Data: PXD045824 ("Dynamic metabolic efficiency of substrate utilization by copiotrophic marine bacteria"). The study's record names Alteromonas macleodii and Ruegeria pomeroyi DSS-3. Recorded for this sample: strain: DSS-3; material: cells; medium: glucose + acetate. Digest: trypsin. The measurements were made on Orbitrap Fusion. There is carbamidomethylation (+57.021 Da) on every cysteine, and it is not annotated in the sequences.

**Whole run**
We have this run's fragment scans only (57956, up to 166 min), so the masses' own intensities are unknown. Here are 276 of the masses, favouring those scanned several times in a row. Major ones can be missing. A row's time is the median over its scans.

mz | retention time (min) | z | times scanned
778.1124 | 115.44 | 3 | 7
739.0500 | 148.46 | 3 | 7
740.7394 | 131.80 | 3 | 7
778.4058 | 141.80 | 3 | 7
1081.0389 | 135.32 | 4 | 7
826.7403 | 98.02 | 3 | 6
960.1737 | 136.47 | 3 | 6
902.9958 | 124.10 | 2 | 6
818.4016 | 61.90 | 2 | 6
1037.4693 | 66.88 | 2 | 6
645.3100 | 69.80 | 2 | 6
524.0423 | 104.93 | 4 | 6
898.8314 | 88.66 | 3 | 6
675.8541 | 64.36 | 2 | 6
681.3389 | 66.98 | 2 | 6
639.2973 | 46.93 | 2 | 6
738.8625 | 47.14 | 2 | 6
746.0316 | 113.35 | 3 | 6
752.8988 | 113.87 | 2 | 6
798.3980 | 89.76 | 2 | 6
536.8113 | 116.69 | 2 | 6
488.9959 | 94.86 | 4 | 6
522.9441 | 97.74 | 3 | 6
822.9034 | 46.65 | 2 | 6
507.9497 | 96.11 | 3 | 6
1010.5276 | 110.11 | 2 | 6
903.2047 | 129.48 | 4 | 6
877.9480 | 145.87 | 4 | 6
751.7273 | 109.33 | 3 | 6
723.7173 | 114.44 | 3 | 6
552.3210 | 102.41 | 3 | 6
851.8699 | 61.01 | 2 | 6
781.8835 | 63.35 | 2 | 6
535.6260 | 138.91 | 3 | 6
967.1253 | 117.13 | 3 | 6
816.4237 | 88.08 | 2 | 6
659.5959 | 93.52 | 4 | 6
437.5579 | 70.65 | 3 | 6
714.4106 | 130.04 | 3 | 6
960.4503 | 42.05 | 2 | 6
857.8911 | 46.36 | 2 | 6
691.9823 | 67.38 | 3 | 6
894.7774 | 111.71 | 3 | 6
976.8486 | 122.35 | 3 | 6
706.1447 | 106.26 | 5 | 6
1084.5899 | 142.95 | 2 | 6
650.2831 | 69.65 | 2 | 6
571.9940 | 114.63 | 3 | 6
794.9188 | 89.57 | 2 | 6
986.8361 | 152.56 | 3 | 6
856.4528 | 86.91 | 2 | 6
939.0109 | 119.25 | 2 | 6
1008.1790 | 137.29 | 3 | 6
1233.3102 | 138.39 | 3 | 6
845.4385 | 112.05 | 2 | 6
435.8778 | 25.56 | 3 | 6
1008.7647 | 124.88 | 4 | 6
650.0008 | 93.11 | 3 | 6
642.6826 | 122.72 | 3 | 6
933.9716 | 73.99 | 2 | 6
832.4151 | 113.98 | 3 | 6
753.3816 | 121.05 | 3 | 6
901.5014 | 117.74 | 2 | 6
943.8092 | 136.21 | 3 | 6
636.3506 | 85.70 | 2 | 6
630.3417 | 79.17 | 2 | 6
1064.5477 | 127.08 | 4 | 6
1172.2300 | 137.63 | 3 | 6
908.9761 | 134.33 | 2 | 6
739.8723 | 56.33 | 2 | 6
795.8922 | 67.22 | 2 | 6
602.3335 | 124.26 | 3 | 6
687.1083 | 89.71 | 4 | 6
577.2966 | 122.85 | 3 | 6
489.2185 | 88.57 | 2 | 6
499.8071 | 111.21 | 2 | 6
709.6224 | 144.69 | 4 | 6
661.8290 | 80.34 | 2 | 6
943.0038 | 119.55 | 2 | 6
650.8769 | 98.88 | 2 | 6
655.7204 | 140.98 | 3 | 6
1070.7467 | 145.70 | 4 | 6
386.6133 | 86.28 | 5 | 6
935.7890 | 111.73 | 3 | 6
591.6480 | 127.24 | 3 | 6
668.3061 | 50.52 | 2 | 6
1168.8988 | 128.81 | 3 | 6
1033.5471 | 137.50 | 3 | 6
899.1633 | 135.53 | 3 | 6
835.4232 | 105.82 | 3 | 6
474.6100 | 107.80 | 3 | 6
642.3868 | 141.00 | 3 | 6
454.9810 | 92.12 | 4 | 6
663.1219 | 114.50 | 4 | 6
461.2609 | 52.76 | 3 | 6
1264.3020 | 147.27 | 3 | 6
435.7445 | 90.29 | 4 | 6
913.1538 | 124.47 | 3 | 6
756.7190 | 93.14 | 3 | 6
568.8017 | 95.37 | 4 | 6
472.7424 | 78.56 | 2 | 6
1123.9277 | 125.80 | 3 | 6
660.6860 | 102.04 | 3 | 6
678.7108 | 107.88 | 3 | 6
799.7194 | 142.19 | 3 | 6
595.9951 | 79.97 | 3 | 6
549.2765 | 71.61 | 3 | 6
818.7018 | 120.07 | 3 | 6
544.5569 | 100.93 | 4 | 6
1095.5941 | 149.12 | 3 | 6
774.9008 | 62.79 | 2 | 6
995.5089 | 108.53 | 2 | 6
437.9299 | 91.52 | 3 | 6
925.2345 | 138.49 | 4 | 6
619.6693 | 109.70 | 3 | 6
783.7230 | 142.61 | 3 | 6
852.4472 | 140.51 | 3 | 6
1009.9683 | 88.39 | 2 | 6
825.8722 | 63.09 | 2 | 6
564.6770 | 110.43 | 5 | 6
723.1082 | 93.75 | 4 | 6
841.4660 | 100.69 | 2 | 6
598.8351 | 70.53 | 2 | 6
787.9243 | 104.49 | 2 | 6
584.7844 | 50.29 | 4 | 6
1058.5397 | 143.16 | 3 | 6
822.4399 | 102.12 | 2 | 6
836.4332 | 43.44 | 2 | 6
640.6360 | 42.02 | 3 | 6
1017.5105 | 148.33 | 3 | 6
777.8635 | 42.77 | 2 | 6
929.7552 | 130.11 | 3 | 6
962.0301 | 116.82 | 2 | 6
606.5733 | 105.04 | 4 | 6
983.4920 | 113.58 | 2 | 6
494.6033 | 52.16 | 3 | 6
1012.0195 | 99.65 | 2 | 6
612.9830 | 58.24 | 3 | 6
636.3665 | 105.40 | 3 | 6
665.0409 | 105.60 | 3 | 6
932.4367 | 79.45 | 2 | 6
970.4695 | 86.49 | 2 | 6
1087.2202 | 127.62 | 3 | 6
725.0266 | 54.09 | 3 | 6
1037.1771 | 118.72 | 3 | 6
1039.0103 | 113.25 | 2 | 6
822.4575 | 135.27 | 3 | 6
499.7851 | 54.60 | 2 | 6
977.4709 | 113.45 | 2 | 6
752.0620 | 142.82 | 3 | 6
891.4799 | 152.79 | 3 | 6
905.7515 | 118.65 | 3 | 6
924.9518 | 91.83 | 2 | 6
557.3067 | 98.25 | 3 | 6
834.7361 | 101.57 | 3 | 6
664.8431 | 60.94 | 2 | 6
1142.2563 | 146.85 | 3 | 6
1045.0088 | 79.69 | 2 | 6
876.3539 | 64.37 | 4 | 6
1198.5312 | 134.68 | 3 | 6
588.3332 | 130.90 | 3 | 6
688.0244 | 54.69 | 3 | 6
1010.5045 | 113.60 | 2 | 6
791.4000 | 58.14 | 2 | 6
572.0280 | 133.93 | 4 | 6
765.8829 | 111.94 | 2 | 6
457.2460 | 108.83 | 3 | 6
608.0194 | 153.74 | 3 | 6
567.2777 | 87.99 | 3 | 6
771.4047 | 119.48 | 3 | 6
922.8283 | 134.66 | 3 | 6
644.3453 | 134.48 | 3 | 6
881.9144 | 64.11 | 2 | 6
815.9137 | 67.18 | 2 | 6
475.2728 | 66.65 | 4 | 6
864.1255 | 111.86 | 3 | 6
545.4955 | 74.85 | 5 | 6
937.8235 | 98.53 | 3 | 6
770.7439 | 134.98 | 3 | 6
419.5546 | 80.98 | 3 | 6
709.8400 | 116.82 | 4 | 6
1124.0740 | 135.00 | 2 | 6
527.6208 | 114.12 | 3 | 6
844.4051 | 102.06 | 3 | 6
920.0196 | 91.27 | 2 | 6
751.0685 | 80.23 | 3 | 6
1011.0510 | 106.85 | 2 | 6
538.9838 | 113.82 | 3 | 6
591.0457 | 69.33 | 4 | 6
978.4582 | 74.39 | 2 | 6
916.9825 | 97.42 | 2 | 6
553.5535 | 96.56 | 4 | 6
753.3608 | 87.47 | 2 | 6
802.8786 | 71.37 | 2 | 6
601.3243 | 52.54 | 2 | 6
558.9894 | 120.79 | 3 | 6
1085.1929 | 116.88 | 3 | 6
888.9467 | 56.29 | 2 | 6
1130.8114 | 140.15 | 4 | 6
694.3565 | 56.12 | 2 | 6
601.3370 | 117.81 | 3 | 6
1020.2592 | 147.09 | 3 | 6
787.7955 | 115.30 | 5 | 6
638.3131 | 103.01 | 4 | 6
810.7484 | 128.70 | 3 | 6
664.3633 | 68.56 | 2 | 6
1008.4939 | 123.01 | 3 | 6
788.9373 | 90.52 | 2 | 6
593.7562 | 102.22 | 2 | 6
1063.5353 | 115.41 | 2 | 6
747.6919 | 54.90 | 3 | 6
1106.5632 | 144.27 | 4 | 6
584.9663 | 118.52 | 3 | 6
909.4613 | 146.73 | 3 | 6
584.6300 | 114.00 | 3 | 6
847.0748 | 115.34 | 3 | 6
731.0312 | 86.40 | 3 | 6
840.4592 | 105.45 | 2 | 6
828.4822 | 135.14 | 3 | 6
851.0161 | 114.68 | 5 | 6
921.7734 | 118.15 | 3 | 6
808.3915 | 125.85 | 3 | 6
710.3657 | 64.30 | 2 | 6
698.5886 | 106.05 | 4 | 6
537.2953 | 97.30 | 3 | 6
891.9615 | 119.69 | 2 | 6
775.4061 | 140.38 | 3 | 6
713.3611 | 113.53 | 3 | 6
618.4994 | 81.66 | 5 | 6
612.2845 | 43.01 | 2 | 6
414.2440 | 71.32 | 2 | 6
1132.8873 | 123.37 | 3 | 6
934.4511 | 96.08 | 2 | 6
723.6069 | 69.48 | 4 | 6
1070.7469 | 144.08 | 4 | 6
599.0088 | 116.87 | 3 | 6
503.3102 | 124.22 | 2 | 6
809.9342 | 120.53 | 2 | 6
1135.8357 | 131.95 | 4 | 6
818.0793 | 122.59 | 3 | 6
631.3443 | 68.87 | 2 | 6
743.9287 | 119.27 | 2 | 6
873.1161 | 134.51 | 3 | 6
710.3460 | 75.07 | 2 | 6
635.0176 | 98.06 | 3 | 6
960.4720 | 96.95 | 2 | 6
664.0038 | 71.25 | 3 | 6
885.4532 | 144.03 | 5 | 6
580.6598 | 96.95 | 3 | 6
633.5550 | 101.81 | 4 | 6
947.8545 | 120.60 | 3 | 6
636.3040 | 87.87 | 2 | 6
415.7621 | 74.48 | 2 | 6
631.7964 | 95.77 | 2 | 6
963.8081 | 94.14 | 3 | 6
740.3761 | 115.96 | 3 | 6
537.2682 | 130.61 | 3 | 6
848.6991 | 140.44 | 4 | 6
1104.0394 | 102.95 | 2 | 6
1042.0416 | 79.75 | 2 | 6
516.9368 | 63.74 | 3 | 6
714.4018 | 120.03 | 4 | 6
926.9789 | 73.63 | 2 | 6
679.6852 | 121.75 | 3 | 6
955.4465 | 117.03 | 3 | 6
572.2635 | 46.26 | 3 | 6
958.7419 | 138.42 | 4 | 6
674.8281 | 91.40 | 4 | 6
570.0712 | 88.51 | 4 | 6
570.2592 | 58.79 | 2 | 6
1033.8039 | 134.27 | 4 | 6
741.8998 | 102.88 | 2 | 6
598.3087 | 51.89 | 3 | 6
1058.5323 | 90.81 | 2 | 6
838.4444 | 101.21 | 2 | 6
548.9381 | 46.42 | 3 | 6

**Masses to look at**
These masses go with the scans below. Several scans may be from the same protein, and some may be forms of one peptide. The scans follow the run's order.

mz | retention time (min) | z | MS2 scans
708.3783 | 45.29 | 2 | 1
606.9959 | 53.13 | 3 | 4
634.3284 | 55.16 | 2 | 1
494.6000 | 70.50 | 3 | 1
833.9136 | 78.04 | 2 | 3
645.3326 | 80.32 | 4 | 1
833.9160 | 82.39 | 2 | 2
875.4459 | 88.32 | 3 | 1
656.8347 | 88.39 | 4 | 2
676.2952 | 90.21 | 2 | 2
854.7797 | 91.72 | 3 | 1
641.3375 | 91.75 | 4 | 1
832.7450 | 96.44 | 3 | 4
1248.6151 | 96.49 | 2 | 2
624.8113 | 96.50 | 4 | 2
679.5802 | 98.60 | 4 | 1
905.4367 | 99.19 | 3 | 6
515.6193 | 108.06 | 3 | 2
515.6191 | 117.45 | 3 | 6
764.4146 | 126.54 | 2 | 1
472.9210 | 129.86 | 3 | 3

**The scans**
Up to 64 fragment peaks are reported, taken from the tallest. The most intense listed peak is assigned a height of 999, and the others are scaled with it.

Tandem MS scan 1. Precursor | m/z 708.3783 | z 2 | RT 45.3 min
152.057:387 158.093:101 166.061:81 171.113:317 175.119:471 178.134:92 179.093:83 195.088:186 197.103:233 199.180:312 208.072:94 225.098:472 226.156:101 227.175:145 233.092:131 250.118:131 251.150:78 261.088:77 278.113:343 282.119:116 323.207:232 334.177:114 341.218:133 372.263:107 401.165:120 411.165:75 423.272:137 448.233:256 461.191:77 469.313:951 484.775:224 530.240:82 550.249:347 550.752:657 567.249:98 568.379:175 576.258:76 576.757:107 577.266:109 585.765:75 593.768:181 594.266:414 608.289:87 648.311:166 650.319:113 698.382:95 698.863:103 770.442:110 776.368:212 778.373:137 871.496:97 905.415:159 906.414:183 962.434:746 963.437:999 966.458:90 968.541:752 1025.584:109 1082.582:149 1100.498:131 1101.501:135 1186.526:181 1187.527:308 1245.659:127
Putative IDs: {"AVYNPTSDVPPKK": "99%"}
From: Aspartate-semialdehyde dehydrogenase (asd, Q5LM52)
Ions assigned: 469.31 y4 | 968.54 y9 | 171.11 b2 | 323.21 int. PPK | 484.78 y9++ | 568.38 y5 | 1082.58 y10 | 1245.66 y11 | 401.17 int. PTSD | 334.18 b3 | 770.44 y7 | 372.26 y3 | 871.50 y8
Another precursor seems to contribute: LLSHGEQAEAAMR, charge 2, m/z 706.85; its peaks: 175.12 y1 | 227.18 b2 | 448.23 y4 | 648.31 y6 | 776.37 y7 | 905.42 y8 | 962.43 y9 | 1186.53 y11

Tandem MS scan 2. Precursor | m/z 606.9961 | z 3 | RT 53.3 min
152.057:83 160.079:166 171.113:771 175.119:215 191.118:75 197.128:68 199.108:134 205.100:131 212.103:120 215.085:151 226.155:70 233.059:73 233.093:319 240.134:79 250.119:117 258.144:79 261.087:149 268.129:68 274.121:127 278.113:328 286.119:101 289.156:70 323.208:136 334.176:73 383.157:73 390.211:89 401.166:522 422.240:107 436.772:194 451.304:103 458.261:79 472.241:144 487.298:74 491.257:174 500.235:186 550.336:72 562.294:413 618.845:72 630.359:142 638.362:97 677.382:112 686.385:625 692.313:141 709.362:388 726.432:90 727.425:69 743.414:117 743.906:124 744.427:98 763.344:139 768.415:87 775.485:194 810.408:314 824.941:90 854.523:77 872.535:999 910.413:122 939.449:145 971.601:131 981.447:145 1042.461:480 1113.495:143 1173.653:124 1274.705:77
Against scan 1, this peptide measures about 403.22 Da heavier. Recurring here: that scan's b2 and b3. Shifted by that mass: scan 1's y3 to 775.49 (y6 here), y4 to 872.54 (y7 here), y5 to 971.60 (y8 here), y7 to 1173.65 (y10 here), y8 to 1274.71 (y11 here).
Putative IDs: {"AVYNPTSDVPPKKFQK": "99%"}
From: Aspartate-semialdehyde dehydrogenase (asd, Q5LM52)
Ions assigned: 872.54 y7 | 171.11 b2 | 686.39 y12++ | 401.17 int. PTSD | 436.77 y7++ | 775.49 y6 | 500.24 int. PTSDV | 323.21 int. PPK | 971.60 y8 | 1173.65 y10 | 743.41 y13++ | 677.38 y12-H2O++ | 422.24 y3 | 451.30 int. PPKK | 726.43 int. PPKKFQ | 824.94 y14++ | 258.14 y2-NH3 | 1274.71 y11 | 334.18 b3 | 550.34 y4

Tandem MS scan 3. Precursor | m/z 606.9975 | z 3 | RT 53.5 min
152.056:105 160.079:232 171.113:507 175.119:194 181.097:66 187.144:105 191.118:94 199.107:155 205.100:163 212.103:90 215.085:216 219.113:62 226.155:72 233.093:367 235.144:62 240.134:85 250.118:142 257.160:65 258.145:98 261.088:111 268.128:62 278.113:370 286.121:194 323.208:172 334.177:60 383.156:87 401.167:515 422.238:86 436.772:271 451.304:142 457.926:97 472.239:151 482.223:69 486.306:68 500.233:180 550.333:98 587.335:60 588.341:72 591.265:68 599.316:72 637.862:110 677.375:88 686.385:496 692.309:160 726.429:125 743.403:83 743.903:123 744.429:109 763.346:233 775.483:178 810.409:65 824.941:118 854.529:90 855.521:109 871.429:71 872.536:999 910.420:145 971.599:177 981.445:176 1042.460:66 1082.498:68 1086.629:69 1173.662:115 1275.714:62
Same precursor as scan 2 and at about the same time. Recurring here: scan 2's y6, y7, y7++, y8, y10, y12++, y13++ and y14++.
Putative IDs: {"AVYNPTSDVPPKKFQK": "99%"}
From: Aspartate-semialdehyde dehydrogenase (asd, Q5LM52)
Ions assigned: 872.54 y7 | 401.17 int. PTSD | 171.11 b2 | 686.39 y12++ | 436.77 y7++ | 500.23 int. PTSDV | 775.48 y6 | 971.60 y8 | 323.21 int. PPK | 451.30 int. PPKK | 726.43 int. PPKKFQ | 743.90 y13++ M+1 | 824.94 y14++ | 1173.66 y10 | 637.86 y11++ | 550.33 y4 | 258.15 y2-NH3 | 677.38 y12-H2O++ | 422.24 y3 | 743.40 y13++ | 1086.63 y9 | 486.31 y8++ | 257.16 y2-H2O | 334.18 b3 | 587.34 y10++

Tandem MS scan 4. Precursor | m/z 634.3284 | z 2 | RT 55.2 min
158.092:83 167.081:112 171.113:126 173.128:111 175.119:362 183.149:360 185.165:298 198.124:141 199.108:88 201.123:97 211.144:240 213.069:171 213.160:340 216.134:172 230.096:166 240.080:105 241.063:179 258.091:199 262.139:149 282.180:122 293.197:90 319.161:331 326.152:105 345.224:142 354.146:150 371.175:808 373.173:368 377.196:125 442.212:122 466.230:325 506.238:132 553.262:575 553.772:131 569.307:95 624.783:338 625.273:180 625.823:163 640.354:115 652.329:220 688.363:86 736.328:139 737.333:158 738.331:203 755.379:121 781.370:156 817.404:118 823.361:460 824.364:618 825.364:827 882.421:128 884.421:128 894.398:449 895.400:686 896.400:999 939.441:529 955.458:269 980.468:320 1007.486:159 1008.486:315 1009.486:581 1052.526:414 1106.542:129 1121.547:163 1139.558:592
Putative IDs: {"KSLGTEVSFGDK": "99%"}
From: Aspartate-semialdehyde dehydrogenase (asd, Q5LM52)
Ions assigned: 1139.56 y11 | 553.26 y5 | 939.44 y9 | 1052.53 y10 | 319.16 y3 | 466.23 y4 | 652.33 y6 | 216.13 b2 | 625.82 precursor-NH3++ | 1121.55 b11 | 781.37 y7 | 262.14 y2 | 198.12 b2-H2O | 882.42 y8 | 199.11 b2-NH3
Another precursor seems to contribute: CPLASTEEMAR, charge 2, m/z 632.79; its peaks: 175.12 y1 | 258.09 b2 | 371.18 b3 | 377.20 y3 | 442.21 b4 | 506.24 y4 | 736.33 y6 | 823.36 y7 | 894.40 y8 | 1007.49 y9

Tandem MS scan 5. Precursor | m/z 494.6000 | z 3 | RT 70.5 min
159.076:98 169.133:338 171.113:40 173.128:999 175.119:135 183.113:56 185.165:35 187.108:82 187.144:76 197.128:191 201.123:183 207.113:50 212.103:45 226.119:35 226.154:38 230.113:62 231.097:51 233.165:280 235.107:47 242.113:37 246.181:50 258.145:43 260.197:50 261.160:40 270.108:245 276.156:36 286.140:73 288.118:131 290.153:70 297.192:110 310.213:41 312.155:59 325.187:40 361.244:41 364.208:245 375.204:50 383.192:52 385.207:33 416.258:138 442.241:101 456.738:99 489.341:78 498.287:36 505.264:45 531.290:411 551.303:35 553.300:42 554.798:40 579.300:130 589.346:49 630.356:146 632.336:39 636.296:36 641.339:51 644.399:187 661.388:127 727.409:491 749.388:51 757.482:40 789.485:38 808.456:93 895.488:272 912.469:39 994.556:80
Putative IDs: {"SLGTEVSFGDKTIK": "99%"}
From: Aspartate-semialdehyde dehydrogenase (asd, Q5LM52)
Ions assigned: 173.13 a2 | 895.49 y8 | 270.11 int. GTE-H2O | 201.12 b2 | 288.12 int. GTE | 661.39 y6 | 808.46 y7 | 994.56 y9 | 489.34 y4 | 183.11 b2-H2O | 641.34 y12++ | 260.20 y2 | 258.15 b3 | 553.30 y10-H2O++ | 361.24 y3 | 632.34 y12-H2O++

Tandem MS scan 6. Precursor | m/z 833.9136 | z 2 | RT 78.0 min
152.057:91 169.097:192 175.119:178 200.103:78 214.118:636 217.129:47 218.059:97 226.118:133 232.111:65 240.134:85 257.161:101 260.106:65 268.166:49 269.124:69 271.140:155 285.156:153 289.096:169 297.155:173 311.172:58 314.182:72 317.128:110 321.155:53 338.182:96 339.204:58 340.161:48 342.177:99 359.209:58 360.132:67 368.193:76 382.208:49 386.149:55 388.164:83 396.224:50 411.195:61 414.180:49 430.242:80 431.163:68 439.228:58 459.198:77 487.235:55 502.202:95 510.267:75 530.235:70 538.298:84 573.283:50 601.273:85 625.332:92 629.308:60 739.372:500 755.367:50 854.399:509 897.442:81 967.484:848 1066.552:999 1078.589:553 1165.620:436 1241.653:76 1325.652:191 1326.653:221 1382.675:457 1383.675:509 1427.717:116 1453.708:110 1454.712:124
Putative IDs: {"AAAAGCVVIDNSSLYR": "99%"}
From: Aspartate-semialdehyde dehydrogenase (asd, Q5LM52)
Ions assigned: 1066.55 y9 | 967.48 y8 | 214.12 b3 | 854.40 y7 | 1383.68 y12 M+1 | 739.37 y6 | 1382.68 y12 | 1165.62 y10 | 1326.65 y11 M+1 | 1325.65 y11 | 175.12 y1 | 289.10 int. AGC | 271.14 int. AAAG | 285.16 b4 | 1454.71 y13 M+1 | 317.13 int. GCV | 1453.71 y13 | 257.16 a4 | 342.18 b5 | 218.06 int. GC | 338.18 y2 | 625.33 y5 | 601.27 b7 | 538.30 y4 | 388.16 int. AGCV | 200.10 int. AAG | 314.18 a5 | 360.13 int. AAGC | 232.11 int. CV-CO | 260.11 int. CV | 321.16 y2-NH3 | 573.28 a7

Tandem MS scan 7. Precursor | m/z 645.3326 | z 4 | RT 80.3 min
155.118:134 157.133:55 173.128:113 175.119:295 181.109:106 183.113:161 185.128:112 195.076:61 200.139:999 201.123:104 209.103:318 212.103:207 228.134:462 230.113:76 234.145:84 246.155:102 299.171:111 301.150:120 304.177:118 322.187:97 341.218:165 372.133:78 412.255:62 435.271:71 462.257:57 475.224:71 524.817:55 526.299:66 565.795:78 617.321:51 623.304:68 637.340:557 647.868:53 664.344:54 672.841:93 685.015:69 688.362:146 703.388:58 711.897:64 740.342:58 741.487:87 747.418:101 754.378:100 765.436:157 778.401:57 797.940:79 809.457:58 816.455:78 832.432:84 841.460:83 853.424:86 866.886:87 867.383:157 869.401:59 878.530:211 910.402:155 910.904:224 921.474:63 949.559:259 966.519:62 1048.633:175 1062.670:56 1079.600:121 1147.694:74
Putative IDs: {"NIIANPNCSTAQM[+15.9949]VVALKPLHDR": "90%"}
From: Aspartate-semialdehyde dehydrogenase (asd, Q5LM52)
Ions assigned: 200.14 a2 | 637.34 y5 | 228.13 b2 | 175.12 y1 | 949.56 y8 | 212.10 int. NP | 1048.63 y9 | 341.22 b3 | 765.44 y6 | 301.15 int. TAQ | 185.13 int. IA | 299.17 int. IAN | 747.42 y13++ | 841.46 y15++ | 797.94 y14++ | 372.13 int. PNC | 1147.69 y10 | 685.02 y18+++ | 526.30 b5 | 711.90 y12++ | 921.47 y16++ | 412.26 b4 | 703.39 y12-NH3++ | 809.46 y15-CH4SO++ | 157.13 int. IA-CO | 524.82 y9++ | 647.87 y11++

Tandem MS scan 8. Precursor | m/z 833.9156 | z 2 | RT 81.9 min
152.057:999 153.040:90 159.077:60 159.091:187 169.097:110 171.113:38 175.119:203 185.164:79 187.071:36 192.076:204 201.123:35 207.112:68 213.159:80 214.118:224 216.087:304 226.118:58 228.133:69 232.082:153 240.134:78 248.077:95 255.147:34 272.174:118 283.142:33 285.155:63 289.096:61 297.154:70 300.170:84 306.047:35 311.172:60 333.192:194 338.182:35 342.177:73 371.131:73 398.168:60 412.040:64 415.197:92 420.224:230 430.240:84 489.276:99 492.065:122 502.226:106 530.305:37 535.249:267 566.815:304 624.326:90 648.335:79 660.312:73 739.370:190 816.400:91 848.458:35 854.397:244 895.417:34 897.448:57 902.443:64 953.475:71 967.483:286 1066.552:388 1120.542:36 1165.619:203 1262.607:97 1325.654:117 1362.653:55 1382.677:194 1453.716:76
The same precursor as scan 6, but 4 min later. Shared peaks include scan 6's y6, y7, y8, y9, y10, y11, y12 and y13.
Putative IDs: {"AAAAGCVVIDNSSLYR": "99%"}
From: Aspartate-semialdehyde dehydrogenase (asd, Q5LM52)
Ions assigned: 1066.55 y9 | 967.48 y8 | 854.40 y7 | 214.12 b3 | 1165.62 y10 | 175.12 y1 | 1382.68 y12 | 739.37 y6 | 1325.65 y11 | 1453.72 y13 | 342.18 b5 | 285.16 b4 | 289.10 int. AGC | 338.18 y2

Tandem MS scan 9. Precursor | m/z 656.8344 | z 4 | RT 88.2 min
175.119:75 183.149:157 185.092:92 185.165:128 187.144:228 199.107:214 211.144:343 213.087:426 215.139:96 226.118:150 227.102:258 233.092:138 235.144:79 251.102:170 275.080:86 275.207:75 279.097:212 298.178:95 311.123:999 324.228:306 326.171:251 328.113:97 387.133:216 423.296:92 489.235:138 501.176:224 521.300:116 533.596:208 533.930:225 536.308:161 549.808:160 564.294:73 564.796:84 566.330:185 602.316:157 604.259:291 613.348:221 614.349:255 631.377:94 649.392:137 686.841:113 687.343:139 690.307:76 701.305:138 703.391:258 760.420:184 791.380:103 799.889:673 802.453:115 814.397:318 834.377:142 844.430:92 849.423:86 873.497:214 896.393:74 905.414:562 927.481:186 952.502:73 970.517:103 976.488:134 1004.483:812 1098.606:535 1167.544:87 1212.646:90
Putative IDs: {"YDPDIPLIVPECNPQAVHGYAKK": "99%"}
From: Aspartate-semialdehyde dehydrogenase (asd, Q5LM52)
Ions assigned: 799.89 y14++ | 1098.61 y10 | 814.40 b7 | 324.23 int. IPL | 604.26 b5 | 703.39 y6 | 326.17 int. PDI | 533.93 y14+++ M+1 | 501.18 int. PECN | 387.13 int. PEC | 873.50 y8 | 279.10 b2 | 533.60 y14+++ | 927.48 b8 | 566.33 y5 | 251.10 a2 | 536.31 int. PDIPL | 549.81 y10++ | 687.34 y12++ M+1 | 649.39 int. PDIPLI | 802.45 y7 | 686.84 y12++ | 791.38 y14-NH3++ | 328.11 int. DPD | 423.30 int. PLIV | 1212.65 y11 | 849.42 y15++ | 275.21 y2
Another precursor seems to contribute: KWFGEDAAVYE, charge 2, m/z 657.80; its peaks: 311.12 y2 | 834.38 b7 | 905.41 b8 | 1004.48 b9 | 1167.54 b10

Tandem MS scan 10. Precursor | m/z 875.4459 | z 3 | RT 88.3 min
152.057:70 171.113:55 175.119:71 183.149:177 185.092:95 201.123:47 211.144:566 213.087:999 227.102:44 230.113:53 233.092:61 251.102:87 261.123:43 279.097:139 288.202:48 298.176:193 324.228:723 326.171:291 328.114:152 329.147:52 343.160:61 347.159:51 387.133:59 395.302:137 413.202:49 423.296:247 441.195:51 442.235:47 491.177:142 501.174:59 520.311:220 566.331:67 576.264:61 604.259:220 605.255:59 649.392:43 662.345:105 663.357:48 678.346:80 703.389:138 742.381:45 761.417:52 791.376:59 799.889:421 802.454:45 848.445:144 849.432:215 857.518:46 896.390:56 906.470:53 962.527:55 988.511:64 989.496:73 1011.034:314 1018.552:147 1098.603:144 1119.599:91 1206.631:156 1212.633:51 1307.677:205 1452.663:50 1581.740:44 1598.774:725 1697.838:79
The same neutral mass as scan 9, at another charge and at about the same time. Shared peaks include scan 9's b5, y5, y6, y7, y10, y11, y14++ and y15++.
Putative IDs: {"YDPDIPLIVPECNPQAVHGYAKK": "99%"}
From: Aspartate-semialdehyde dehydrogenase (asd, Q5LM52)
Ions assigned: 1598.77 y14 | 324.23 int. IPL | 799.89 y14++ | 1011.03 y18++ | 326.17 int. PDI | 423.30 int. PLIV | 604.26 b5 | 849.43 y15++ | 328.11 int. DPD | 1098.60 y10 | 491.18 b4 | 279.10 b2 | 703.39 y6 | 251.10 a2 | 1697.84 y15 | 566.33 y5 | 576.26 a5 | 791.38 y14-NH3++ | 387.13 int. PEC | 501.17 int. PECN | 441.20 int. DPDI | 1212.63 y11 | 802.45 y7 | 1581.74 y14-NH3 | 649.39 int. PDIPLI

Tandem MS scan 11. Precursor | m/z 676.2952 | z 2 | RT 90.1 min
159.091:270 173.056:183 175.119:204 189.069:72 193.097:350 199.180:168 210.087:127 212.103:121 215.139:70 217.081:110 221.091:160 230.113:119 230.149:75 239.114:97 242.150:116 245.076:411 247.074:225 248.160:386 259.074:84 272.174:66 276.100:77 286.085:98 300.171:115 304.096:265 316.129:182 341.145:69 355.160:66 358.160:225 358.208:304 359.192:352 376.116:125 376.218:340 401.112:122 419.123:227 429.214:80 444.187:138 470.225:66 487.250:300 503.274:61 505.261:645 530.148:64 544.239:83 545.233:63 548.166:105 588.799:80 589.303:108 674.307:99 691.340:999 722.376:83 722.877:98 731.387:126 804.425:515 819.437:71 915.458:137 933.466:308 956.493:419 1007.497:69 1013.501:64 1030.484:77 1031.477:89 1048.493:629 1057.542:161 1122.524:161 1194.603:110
Putative IDs: {"DGMDELWEQTK": "99%"}
From: Aspartate-semialdehyde dehydrogenase (asd, Q5LM52)
Ions assigned: 691.34 y5 | 505.26 y4 | 1048.49 y8 | 804.43 y6 | 245.08 int. DE | 248.16 y2 | 359.19 y3-NH3 | 376.22 y3 | 933.47 y7 | 358.21 y3-H2O | 487.25 y4-H2O | 159.09 immonium W | 304.10 b3 | 419.12 b4 | 358.16 int. DEL | 247.07 int. MD | 173.06 b2 | 316.13 int. WE | 444.19 int. WEQ | 915.46 y7-H2O | 376.12 int. MDE | 401.11 b4-H2O | 212.10 int. QT-H2O | 230.11 int. QT | 300.17 int. LW | 217.08 int. DE-CO | 548.17 b5 | 674.31 y5-NH3 | 286.09 b3-H2O | 544.24 int. DELW | 429.21 int. ELW | 276.10 a3 | 1030.48 y8-H2O | 230.15 y2-H2O | 189.07 int. GM | 272.17 int. LW-CO | 545.23 int. WEQT
Another precursor seems to contribute: GYIQTPGIHTPEQVAAWR, charge 3, m/z 675.35; its peaks: 175.12 y1 | 221.09 b2 | 503.27 y4 | 956.49 y8 | 1057.54 y9 | 1194.60 y10

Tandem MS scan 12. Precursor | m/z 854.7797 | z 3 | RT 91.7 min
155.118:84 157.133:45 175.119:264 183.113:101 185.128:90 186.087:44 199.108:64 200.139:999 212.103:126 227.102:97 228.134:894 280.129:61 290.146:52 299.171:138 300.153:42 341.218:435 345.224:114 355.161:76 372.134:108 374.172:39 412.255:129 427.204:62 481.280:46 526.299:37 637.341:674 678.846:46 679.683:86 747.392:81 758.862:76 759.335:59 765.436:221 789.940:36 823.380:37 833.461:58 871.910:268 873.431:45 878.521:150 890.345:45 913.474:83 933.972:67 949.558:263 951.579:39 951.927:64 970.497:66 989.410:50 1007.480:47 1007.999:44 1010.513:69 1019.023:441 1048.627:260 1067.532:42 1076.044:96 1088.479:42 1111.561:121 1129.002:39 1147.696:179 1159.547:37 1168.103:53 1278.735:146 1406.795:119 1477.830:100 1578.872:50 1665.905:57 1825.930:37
Against scan 7, this peptide measures about 15.98 Da lighter. Recurring here: scan 7's b4, b5, y1, y5, y6, y8, y9 and y10. Shifted by that mass, divided by the ion's charge: that scan's y14++ to 789.94, y15++ to 833.46, y16++ to 913.47.
Putative IDs: {"NIIANPNCSTAQMVVALKPLHDR": "99%"}
From: Aspartate-semialdehyde dehydrogenase (asd, Q5LM52)
Ions assigned: 200.14 a2 | 228.13 b2 | 637.34 y5 | 1019.02 y18++ | 341.22 b3 | 175.12 y1 | 949.56 y8 | 1048.63 y9 | 765.44 y6 | 1147.70 y10 | 878.52 y7 | 1278.74 y11 | 299.17 int. IAN | 412.26 b4 | 212.10 int. NP | 1111.56 y20++ | 1406.80 y12 | 372.13 int. PNC | 1477.83 y13 | 1076.04 y19++ | 185.13 int. IA | 913.47 y16++ | 1010.51 y18-NH3++ | 970.50 y17++ | 427.20 y3 | 833.46 y15++ | 1665.91 y15 | 1168.10 y21++ | 290.15 y2 | 1578.87 y14 | 157.13 int. IA-CO | 186.09 int. AN | 1067.53 y19-NH3++ | 526.30 b5 | 1825.93 y16 | 789.94 y14++

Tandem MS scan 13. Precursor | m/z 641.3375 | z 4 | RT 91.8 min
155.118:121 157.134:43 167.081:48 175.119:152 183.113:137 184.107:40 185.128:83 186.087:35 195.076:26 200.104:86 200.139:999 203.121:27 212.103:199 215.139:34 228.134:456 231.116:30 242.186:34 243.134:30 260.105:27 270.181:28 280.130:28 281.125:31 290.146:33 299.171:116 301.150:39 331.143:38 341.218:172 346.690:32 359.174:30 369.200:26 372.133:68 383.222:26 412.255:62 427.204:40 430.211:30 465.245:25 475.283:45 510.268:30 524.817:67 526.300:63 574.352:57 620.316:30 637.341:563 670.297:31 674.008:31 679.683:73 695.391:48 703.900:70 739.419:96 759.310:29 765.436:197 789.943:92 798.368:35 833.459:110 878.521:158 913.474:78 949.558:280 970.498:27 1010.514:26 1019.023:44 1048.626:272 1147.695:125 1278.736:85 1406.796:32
The same neutral mass as scan 12, at another charge and at about the same time. Shared peaks include scan 12's y10, y11, y12, y14++, y15++, y16++, y17++ and y18++.
Putative IDs: {"NIIANPNCSTAQMVVALKPLHDR": "99%"}
From: Aspartate-semialdehyde dehydrogenase (asd, Q5LM52)
Ions assigned: 200.14 a2 | 637.34 y5 | 228.13 b2 | 949.56 y8 | 1048.63 y9 | 212.10 int. NP | 765.44 y6 | 341.22 b3 | 878.52 y7 | 175.12 y1 | 1147.70 y10 | 299.17 int. IAN | 833.46 y15++ | 739.42 y13++ | 789.94 y14++ | 200.10 int. AQ | 1278.74 y11 | 185.13 int. IA | 913.47 y16++ | 679.68 y18+++ | 703.90 y12++ | 372.13 int. PNC | 524.82 y9++ | 526.30 b5 | 412.26 b4 | 574.35 y10++ | 695.39 y12-NH3++ | 475.28 y8++ | 1019.02 y18++ | 157.13 int. IA-CO | 427.20 y3 | 184.11 int. NP-CO | 301.15 int. TAQ | 331.14 int. AQM | 186.09 int. AN | 242.19 int. LK | 290.15 y2 | 1406.80 y12 | 231.12 int. MV | 620.32 y5-NH3 | 359.17 int. QMV | 430.21 int. AQMV | 270.18 int. VVA | 203.12 int. MV-CO | 970.50 y17++ | 260.11 int. QM | 1010.51 y18-NH3++ | 383.22 y6++

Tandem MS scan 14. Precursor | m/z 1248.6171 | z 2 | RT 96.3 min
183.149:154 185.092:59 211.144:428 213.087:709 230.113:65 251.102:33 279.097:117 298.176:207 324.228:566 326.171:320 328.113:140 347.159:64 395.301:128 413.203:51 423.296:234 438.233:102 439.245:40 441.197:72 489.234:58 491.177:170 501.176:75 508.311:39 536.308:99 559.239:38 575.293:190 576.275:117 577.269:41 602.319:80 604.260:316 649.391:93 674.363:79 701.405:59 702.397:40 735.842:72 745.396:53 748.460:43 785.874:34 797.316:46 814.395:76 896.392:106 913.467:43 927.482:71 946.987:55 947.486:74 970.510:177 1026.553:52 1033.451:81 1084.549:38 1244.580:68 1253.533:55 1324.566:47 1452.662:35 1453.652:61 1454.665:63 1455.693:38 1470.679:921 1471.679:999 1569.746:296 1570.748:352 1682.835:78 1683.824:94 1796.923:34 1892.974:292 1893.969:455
Compared with scan 9, the neutral mass is about 128.09 Da lighter. The peaks in common include that scan's b2, b5, b7 and b8. Shifted by that mass: scan 9's y5 to 438.23 (y4 here), y6 to 575.29 (y5 here), y7 to 674.36 (y6 here), y8 to 745.40 (y7 here), y10 to 970.51 (y9 here).
Putative IDs: {"YDPDIPLIVPECNPQAVHGYAK": "99%"}
From: Aspartate-semialdehyde dehydrogenase (asd, Q5LM52)
Ions assigned: 1471.68 y13 M+1 | 1470.68 y13 | 324.23 int. IPL | 1893.97 y17 M+1 | 1570.75 y14 M+1 | 326.17 int. PDI | 604.26 b5 | 1569.75 y14 | 1892.97 y17 | 423.30 int. PLIV | 575.29 y5 | 970.51 y9 | 491.18 b4 | 328.11 int. DPD | 279.10 b2 | 438.23 y4 | 536.31 int. PDIPL | 649.39 int. PDIPLI | 674.36 y6 | 1682.84 y15 | 814.40 b7 | 501.18 int. PECN | 947.49 y17++ M+1 | 735.84 y13++ | 441.20 int. DPDI | 927.48 b8 | 1244.58 y11 | 1454.67 y13-NH3 M+1 | 1453.65 y13-NH3 | 946.99 y17++ | 745.40 y7 | 1026.55 b9 | 1084.55 y10 | 1452.66 y13-H2O | 251.10 a2

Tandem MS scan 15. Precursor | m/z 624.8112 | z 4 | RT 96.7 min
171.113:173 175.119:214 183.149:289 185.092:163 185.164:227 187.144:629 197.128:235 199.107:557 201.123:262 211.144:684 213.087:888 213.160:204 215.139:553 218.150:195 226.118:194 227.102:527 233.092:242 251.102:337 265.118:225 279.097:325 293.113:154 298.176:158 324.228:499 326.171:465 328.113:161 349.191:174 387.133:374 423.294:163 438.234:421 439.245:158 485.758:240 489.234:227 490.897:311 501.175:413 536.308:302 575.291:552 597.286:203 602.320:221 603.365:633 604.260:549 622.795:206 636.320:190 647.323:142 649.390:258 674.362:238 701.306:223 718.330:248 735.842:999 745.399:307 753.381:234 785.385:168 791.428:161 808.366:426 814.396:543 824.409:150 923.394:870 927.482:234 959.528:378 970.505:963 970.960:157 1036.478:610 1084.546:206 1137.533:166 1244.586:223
The same neutral mass as scan 14, in a different charge state and at about the same time. Recurring here: scan 14's y4, y5, y6, y7, y9, y10, y11 and y13++.
Putative IDs: {"YDPDIPLIVPECNPQAVHGYAK": "99%"}
From: Aspartate-semialdehyde dehydrogenase (asd, Q5LM52)
Ions assigned: 735.84 y13++ | 970.51 y9 | 575.29 y5 | 604.26 b5 | 814.40 b7 | 324.23 int. IPL | 326.17 int. PDI | 438.23 y4 | 501.18 int. PECN | 387.13 int. PEC | 251.10 a2 | 279.10 b2 | 490.90 y13+++ | 745.40 y7 | 536.31 int. PDIPL | 201.12 y2-NH3 | 649.39 int. PDIPLI | 485.76 y9++ | 674.36 y6 | 927.48 b8 | 1244.59 y11 | 1084.55 y10 | 622.80 y11++ | 218.15 y2 | 423.29 int. PLIV | 328.11 int. DPD

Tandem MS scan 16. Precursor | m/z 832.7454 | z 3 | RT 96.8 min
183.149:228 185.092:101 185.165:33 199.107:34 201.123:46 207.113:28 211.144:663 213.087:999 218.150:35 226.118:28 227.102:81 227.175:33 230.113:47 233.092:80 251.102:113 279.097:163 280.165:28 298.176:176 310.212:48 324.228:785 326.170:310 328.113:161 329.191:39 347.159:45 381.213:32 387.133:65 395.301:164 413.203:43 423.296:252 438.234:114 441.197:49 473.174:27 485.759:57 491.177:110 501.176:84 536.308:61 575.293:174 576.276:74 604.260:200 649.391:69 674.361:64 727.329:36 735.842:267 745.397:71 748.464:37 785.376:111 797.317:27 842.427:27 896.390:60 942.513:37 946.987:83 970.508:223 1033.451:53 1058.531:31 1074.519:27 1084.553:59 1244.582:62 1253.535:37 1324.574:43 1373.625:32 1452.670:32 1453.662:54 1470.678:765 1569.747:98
Same neutral mass as scan 15, at another charge and at about the same time. Recurring here: that scan's y5, y6, y7, y9, y9++, y10, y11 and y13++.
Putative IDs: {"YDPDIPLIVPECNPQAVHGYAK": "99%"}
From: Aspartate-semialdehyde dehydrogenase (asd, Q5LM52)
Ions assigned: 324.23 int. IPL | 1470.68 y13 | 326.17 int. PDI | 735.84 y13++ | 423.30 int. PLIV | 970.51 y9 | 604.26 b5 | 575.29 y5 | 279.10 b2 | 328.11 int. DPD | 438.23 y4 | 251.10 a2 | 785.38 y14++ | 491.18 b4 | 1569.75 y14 | 501.18 int. PECN | 946.99 y17++ | 745.40 y7 | 649.39 int. PDIPLI | 387.13 int. PEC | 674.36 y6 | 1244.58 y11 | 536.31 int. PDIPL | 1084.55 y10 | 485.76 y9++ | 1453.66 y13-NH3 | 441.20 int. DPDI | 310.21 int. IVP | 201.12 y2-NH3 | 727.33 y13-NH3++ | 218.15 y2 | 1452.67 y13-H2O | 381.21 y3 | 1373.63 y12

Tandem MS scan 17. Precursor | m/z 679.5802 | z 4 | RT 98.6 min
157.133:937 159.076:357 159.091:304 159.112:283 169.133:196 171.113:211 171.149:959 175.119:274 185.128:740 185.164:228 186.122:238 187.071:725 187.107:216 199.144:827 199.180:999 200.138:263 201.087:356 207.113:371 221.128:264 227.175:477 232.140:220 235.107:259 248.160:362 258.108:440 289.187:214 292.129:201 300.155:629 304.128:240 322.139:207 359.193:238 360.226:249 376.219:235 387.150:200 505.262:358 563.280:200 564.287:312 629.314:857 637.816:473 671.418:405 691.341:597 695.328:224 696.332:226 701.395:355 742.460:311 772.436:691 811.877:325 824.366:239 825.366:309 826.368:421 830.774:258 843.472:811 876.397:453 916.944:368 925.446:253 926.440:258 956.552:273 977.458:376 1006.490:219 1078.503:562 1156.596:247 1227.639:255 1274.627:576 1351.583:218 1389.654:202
Putative IDs: {"VVVSTYQSVSGAGKDGMDELWEQTK as its M+1 isotope": "90%"}
From: Aspartate-semialdehyde dehydrogenase (asd, Q5LM52)
Ions assigned: 171.15 a2 | 199.14 b2 | 691.34 y5 | 876.40 y16++ | 248.16 y2 | 505.26 y4 | 159.09 immonium W | 824.37 y15-NH3++ | 359.19 y3-NH3 | 376.22 y3 | 1351.58 y11

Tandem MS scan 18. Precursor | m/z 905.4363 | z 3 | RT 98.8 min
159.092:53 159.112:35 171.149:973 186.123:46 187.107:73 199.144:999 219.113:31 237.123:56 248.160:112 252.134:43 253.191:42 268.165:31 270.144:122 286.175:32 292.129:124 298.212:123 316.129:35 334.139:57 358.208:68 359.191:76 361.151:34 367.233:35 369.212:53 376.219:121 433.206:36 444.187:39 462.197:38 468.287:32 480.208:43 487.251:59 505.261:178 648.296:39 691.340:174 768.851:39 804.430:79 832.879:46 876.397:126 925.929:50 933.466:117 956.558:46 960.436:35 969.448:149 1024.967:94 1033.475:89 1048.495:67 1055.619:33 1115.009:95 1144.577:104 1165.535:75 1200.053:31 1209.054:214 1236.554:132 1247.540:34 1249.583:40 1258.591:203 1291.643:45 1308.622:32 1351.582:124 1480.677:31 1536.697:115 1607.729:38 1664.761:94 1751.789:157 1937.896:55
Against scan 11, this peptide measures about 1362.71 Da heavier. The peaks in common include scan 11's y2, y3, y4, y5, y6, y7 and y8.
Putative IDs: {"VVVSTYQSVSGAGKDGMDELWEQTK": "99%"}
From: Aspartate-semialdehyde dehydrogenase (asd, Q5LM52)
Ions assigned: 199.14 b2 | 171.15 a2 | 1209.05 y22++ | 1258.59 y23++ | 505.26 y4 | 691.34 y5 | 1751.79 y16 | 969.45 y18++ | 1236.55 y10 | 876.40 y16++ | 292.13 int. YQ | 1351.58 y11 | 298.21 b3 | 376.22 y3 | 933.47 y7 | 1536.70 y13 | 248.16 y2 | 1115.01 y20++ | 1664.76 y15 | 1024.97 y19-NH3++ | 1033.48 y19++ | 804.43 y6 | 359.19 y3-NH3 | 1165.54 y21++ | 187.11 int. VS | 358.21 y3-H2O | 1048.50 y8 | 487.25 y4-H2O | 1937.90 y18 | 159.09 immonium W | 925.93 y17++ | 832.88 y15++ | 186.12 int. GK | 480.21 int. STYQ | 1249.58 y23-H2O++ | 768.85 y13++ | 444.19 int. WEQ | 1607.73 y14 | 960.44 y18-H2O++ | 159.11 int. VS-CO | 367.23 b4-H2O | 316.13 int. WE | 286.18 int. VVS | 268.17 int. VVS-H2O | 1200.05 y22-H2O++

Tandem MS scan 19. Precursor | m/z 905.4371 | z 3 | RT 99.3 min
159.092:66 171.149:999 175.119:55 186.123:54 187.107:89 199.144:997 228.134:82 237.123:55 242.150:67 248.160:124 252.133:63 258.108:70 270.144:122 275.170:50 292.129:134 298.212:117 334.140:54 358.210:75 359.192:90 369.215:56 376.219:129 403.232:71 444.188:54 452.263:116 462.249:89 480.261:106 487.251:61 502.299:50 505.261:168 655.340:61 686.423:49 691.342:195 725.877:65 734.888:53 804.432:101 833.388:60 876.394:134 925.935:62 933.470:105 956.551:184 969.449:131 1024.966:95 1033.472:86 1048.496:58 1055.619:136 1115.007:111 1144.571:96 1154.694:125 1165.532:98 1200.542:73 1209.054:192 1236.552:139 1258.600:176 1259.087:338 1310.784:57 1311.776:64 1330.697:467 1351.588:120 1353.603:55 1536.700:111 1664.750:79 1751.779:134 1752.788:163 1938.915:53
Same precursor as scan 18. Recurring here: that scan's y16++, y17++, y18++, y19++, y20++, y21++, y22++ and y23++.
Putative IDs: {"VVVSTYQSVSGAGKDGMDELWEQTK": "99%"}
From: Aspartate-semialdehyde dehydrogenase (asd, Q5LM52)
Ions assigned: 171.15 a2 | 199.14 b2 | 691.34 y5 | 1209.05 y22++ | 1258.60 y23++ | 505.26 y4 | 1752.79 y16 M+1 | 1236.55 y10 | 876.39 y16++ | 292.13 int. YQ | 1751.78 y16 | 969.45 y18++ | 376.22 y3 | 248.16 y2 | 1351.59 y11 | 298.21 b3 | 1536.70 y13 | 1115.01 y20++ | 933.47 y7 | 804.43 y6 | 1165.53 y21++ | 1024.97 y19-NH3++ | 359.19 y3-NH3 | 187.11 int. VS | 1033.47 y19++ | 1664.75 y15 | 358.21 y3-H2O | 1200.54 y22-NH3++ | 258.11 int. EQ | 159.09 immonium W | 925.94 y17++ | 487.25 y4-H2O | 1048.50 y8 | 186.12 int. GK | 444.19 int. WEQ

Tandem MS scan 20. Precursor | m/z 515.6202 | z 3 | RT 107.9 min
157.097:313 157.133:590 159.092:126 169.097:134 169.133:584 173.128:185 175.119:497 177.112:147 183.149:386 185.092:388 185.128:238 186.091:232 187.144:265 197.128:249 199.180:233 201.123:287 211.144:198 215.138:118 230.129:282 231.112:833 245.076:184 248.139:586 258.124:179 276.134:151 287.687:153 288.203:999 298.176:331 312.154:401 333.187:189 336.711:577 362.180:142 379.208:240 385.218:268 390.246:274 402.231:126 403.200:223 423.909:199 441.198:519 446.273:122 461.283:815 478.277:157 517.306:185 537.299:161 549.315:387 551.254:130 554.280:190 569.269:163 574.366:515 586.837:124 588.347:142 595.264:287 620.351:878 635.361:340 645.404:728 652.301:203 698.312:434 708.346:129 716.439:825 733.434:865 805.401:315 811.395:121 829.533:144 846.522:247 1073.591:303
Putative IDs: {"QFPVDEIAALASRK": "99%"}
From: Aspartate-semialdehyde dehydrogenase (asd, Q5LM52)
Ions assigned: 716.44 y7 | 461.28 y4 | 645.40 y6 | 248.14 a2 | 441.20 int. PVDE | 574.37 y5 | 698.31 b6-H2O | 312.15 int. PVD | 635.36 y12++ | 1073.59 y10 | 390.25 y3 | 423.91 y12+++ | 554.28 int. PVDEI | 258.12 b2-H2O | 569.27 b5-H2O | 537.30 y10++ | 287.69 y5++ | 276.13 b2 | 829.53 y8 | 586.84 y11++ | 811.40 b7-H2O
Another precursor seems to contribute: SPILAAVFGR, charge 2, m/z 515.81; its peaks: 175.12 y1 | 185.09 b2 | 298.18 b3 | 379.21 y3 | 478.28 y4 | 549.32 y5 | 620.35 y6 | 733.43 y7 | 846.52 y8

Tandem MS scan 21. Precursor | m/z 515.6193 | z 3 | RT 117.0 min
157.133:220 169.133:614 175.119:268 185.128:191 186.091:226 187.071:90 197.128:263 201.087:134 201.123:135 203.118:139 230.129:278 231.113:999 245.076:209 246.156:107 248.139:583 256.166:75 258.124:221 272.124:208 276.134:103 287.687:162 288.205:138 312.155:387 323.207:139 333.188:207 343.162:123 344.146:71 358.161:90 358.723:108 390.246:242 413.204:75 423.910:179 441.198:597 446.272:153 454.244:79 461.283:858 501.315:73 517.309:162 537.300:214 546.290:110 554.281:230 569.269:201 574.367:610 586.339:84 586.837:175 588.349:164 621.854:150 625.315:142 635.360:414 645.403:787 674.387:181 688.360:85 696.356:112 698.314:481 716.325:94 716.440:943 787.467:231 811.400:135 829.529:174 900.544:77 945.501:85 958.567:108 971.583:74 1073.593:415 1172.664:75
The same precursor as scan 20, but 9 min later. The peaks in common include that scan's y6, y7, y8, y10, y10++, y11++, y12++ and y12+++.
Putative IDs: {"QFPVDEIAALASRK": "99%"}
From: Aspartate-semialdehyde dehydrogenase (asd, Q5LM52)
Ions assigned: 716.44 y7 | 461.28 y4 | 645.40 y6 | 169.13 int. PV-CO | 574.37 y5 | 441.20 int. PVDE | 248.14 a2 | 698.31 b6-H2O | 1073.59 y10 | 635.36 y12++ | 312.16 int. PVD | 197.13 int. PV | 390.25 y3 | 554.28 int. PVDEI | 258.12 b2-H2O | 157.13 int. IA-CO | 537.30 y10++ | 245.08 int. DE | 569.27 b5-H2O | 185.13 int. IA | 423.91 y12+++ | 586.84 y11++ | 829.53 y8 | 287.69 y5++ | 625.32 int. PVDEIA | 323.21 y6++ | 811.40 b7-H2O | 958.57 y9 | 358.72 y7++ | 276.13 b2 | 716.33 b6 | 358.16 int. DEI | 454.24 b4-H2O | 256.17 int. IAA | 1172.66 y11 | 344.15 int. VDE

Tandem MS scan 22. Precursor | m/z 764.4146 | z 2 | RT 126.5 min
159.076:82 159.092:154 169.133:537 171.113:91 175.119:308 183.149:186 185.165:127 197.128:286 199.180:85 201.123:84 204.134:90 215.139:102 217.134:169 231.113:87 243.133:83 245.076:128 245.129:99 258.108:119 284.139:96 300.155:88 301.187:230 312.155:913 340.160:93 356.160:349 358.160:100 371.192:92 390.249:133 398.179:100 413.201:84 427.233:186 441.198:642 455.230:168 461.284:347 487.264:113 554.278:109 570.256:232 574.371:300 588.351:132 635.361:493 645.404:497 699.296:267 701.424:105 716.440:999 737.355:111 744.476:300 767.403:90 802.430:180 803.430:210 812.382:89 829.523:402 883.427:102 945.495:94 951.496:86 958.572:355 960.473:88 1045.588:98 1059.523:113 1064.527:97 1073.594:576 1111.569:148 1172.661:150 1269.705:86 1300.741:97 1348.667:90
Against scan 21, the neutral mass is about 17.02 Da lighter. The peaks in common include scan 21's y5, y6, y7, y8, y9, y10, y11 and y12++. Moved by the same mass: that scan's b6 to 699.30.
Putative IDs: {"[-17.0265]-QFPVDEIAALASRK": "99%"}
From: Aspartate-semialdehyde dehydrogenase (asd, Q5LM52)
Ions assigned: 716.44 y7 | 312.16 int. PVD | 441.20 int. PVDE | 1073.59 y10 | 169.13 int. PV-CO | 645.40 y6 | 635.36 y12++ | 829.52 y8 | 958.57 y9 | 356.16 b3 | 461.28 y4 | 574.37 y5 | 197.13 int. PV | 699.30 b6 | 570.26 b5 | 427.23 a4 | 217.13 int. FP-CO | 455.23 b4 | 1172.66 y11 | 390.25 y3 | 245.08 int. DE | 554.28 int. PVDEI | 215.14 int. EI-CO | 883.43 b8 | 358.16 int. DEI | 245.13 int. FP | 812.38 b7 | 231.11 a2 | 1269.71 y12 | 243.13 int. EI | 159.08 int. AS

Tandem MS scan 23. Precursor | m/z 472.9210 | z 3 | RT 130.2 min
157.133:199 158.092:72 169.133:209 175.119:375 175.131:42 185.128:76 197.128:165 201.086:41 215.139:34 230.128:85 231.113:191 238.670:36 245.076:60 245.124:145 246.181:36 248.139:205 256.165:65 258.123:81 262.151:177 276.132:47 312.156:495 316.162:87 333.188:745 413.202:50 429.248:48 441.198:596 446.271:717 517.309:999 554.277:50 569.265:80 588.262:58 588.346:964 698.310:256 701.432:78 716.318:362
Against scan 21, the neutral mass is about 128.09 Da lighter. Recurring here: scan 21's b2 and b6. Moved by the same mass: that scan's y3 to 262.15 (y2 here), y4 to 333.19 (y3 here), y5 to 446.27 (y4 here), y6 to 517.31 (y5 here), y7 to 588.35 (y6 here).
Putative IDs: {"QFPVDEIAALASR": "99%"}
From: Aspartate-semialdehyde dehydrogenase (asd, Q5LM52)
Ions assigned: 517.31 y5 | 588.35 y6 | 333.19 y3 | 446.27 y4 | 441.20 int. PVDE | 312.16 int. PVD | 175.12 y1 | 716.32 b6 | 698.31 b6-H2O | 169.13 int. PV-CO | 248.14 a2 | 157.13 int. IA-CO | 262.15 y2 | 197.13 int. PV | 245.12 y2-NH3 | 316.16 y3-NH3 | 258.12 b2-H2O | 569.27 b5-H2O | 701.43 y7 | 185.13 int. IA | 158.09 y1-NH3 | 256.17 int. IAA | 245.08 int. DE | 429.25 y4-NH3 | 276.13 b2

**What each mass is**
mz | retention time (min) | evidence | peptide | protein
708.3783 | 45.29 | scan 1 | AVYNPTSDVPPKK | asd
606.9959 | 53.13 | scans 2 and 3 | AVYNPTSDVPPKKFQK | asd
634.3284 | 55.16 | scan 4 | KSLGTEVSFGDK | asd
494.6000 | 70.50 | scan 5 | SLGTEVSFGDKTIK | asd
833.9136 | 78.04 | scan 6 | AAAAGCVVIDNSSLYR | asd
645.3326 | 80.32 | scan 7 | NIIANPNCSTAQM[+15.9949]VVALKPLHDR | asd
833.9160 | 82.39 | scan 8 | AAAAGCVVIDNSSLYR | asd
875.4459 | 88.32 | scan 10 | YDPDIPLIVPECNPQAVHGYAKK | asd
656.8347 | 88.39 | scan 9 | YDPDIPLIVPECNPQAVHGYAKK | asd
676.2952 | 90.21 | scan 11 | DGMDELWEQTK | asd
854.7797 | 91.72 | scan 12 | NIIANPNCSTAQMVVALKPLHDR | asd
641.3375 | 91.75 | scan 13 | NIIANPNCSTAQMVVALKPLHDR | asd
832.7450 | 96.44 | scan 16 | YDPDIPLIVPECNPQAVHGYAK | asd
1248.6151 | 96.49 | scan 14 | YDPDIPLIVPECNPQAVHGYAK | asd
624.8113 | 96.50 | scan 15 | YDPDIPLIVPECNPQAVHGYAK | asd
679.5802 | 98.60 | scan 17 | VVVSTYQSVSGAGKDGMDELWEQTK as its M+1 isotope | asd
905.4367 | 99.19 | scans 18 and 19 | VVVSTYQSVSGAGKDGMDELWEQTK | asd
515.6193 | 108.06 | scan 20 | QFPVDEIAALASRK | asd
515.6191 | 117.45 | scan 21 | QFPVDEIAALASRK | asd
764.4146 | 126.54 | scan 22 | [-17.0265]-QFPVDEIAALASRK | asd
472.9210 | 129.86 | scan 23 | QFPVDEIAALASR | asd

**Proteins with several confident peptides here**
- Scans 1, 2, 3, 4, 5, 6, 7, 8, 9, 10, 11, 12, 13, 14, 15, 16, 17, 18, 19, 20, 21, 22 and 23: 12 peptides of Aspartate-semialdehyde dehydrogenase (asd, Q5LM52). These scans cover residues 26-53, 84-145 and 151-191 of its 340 residues.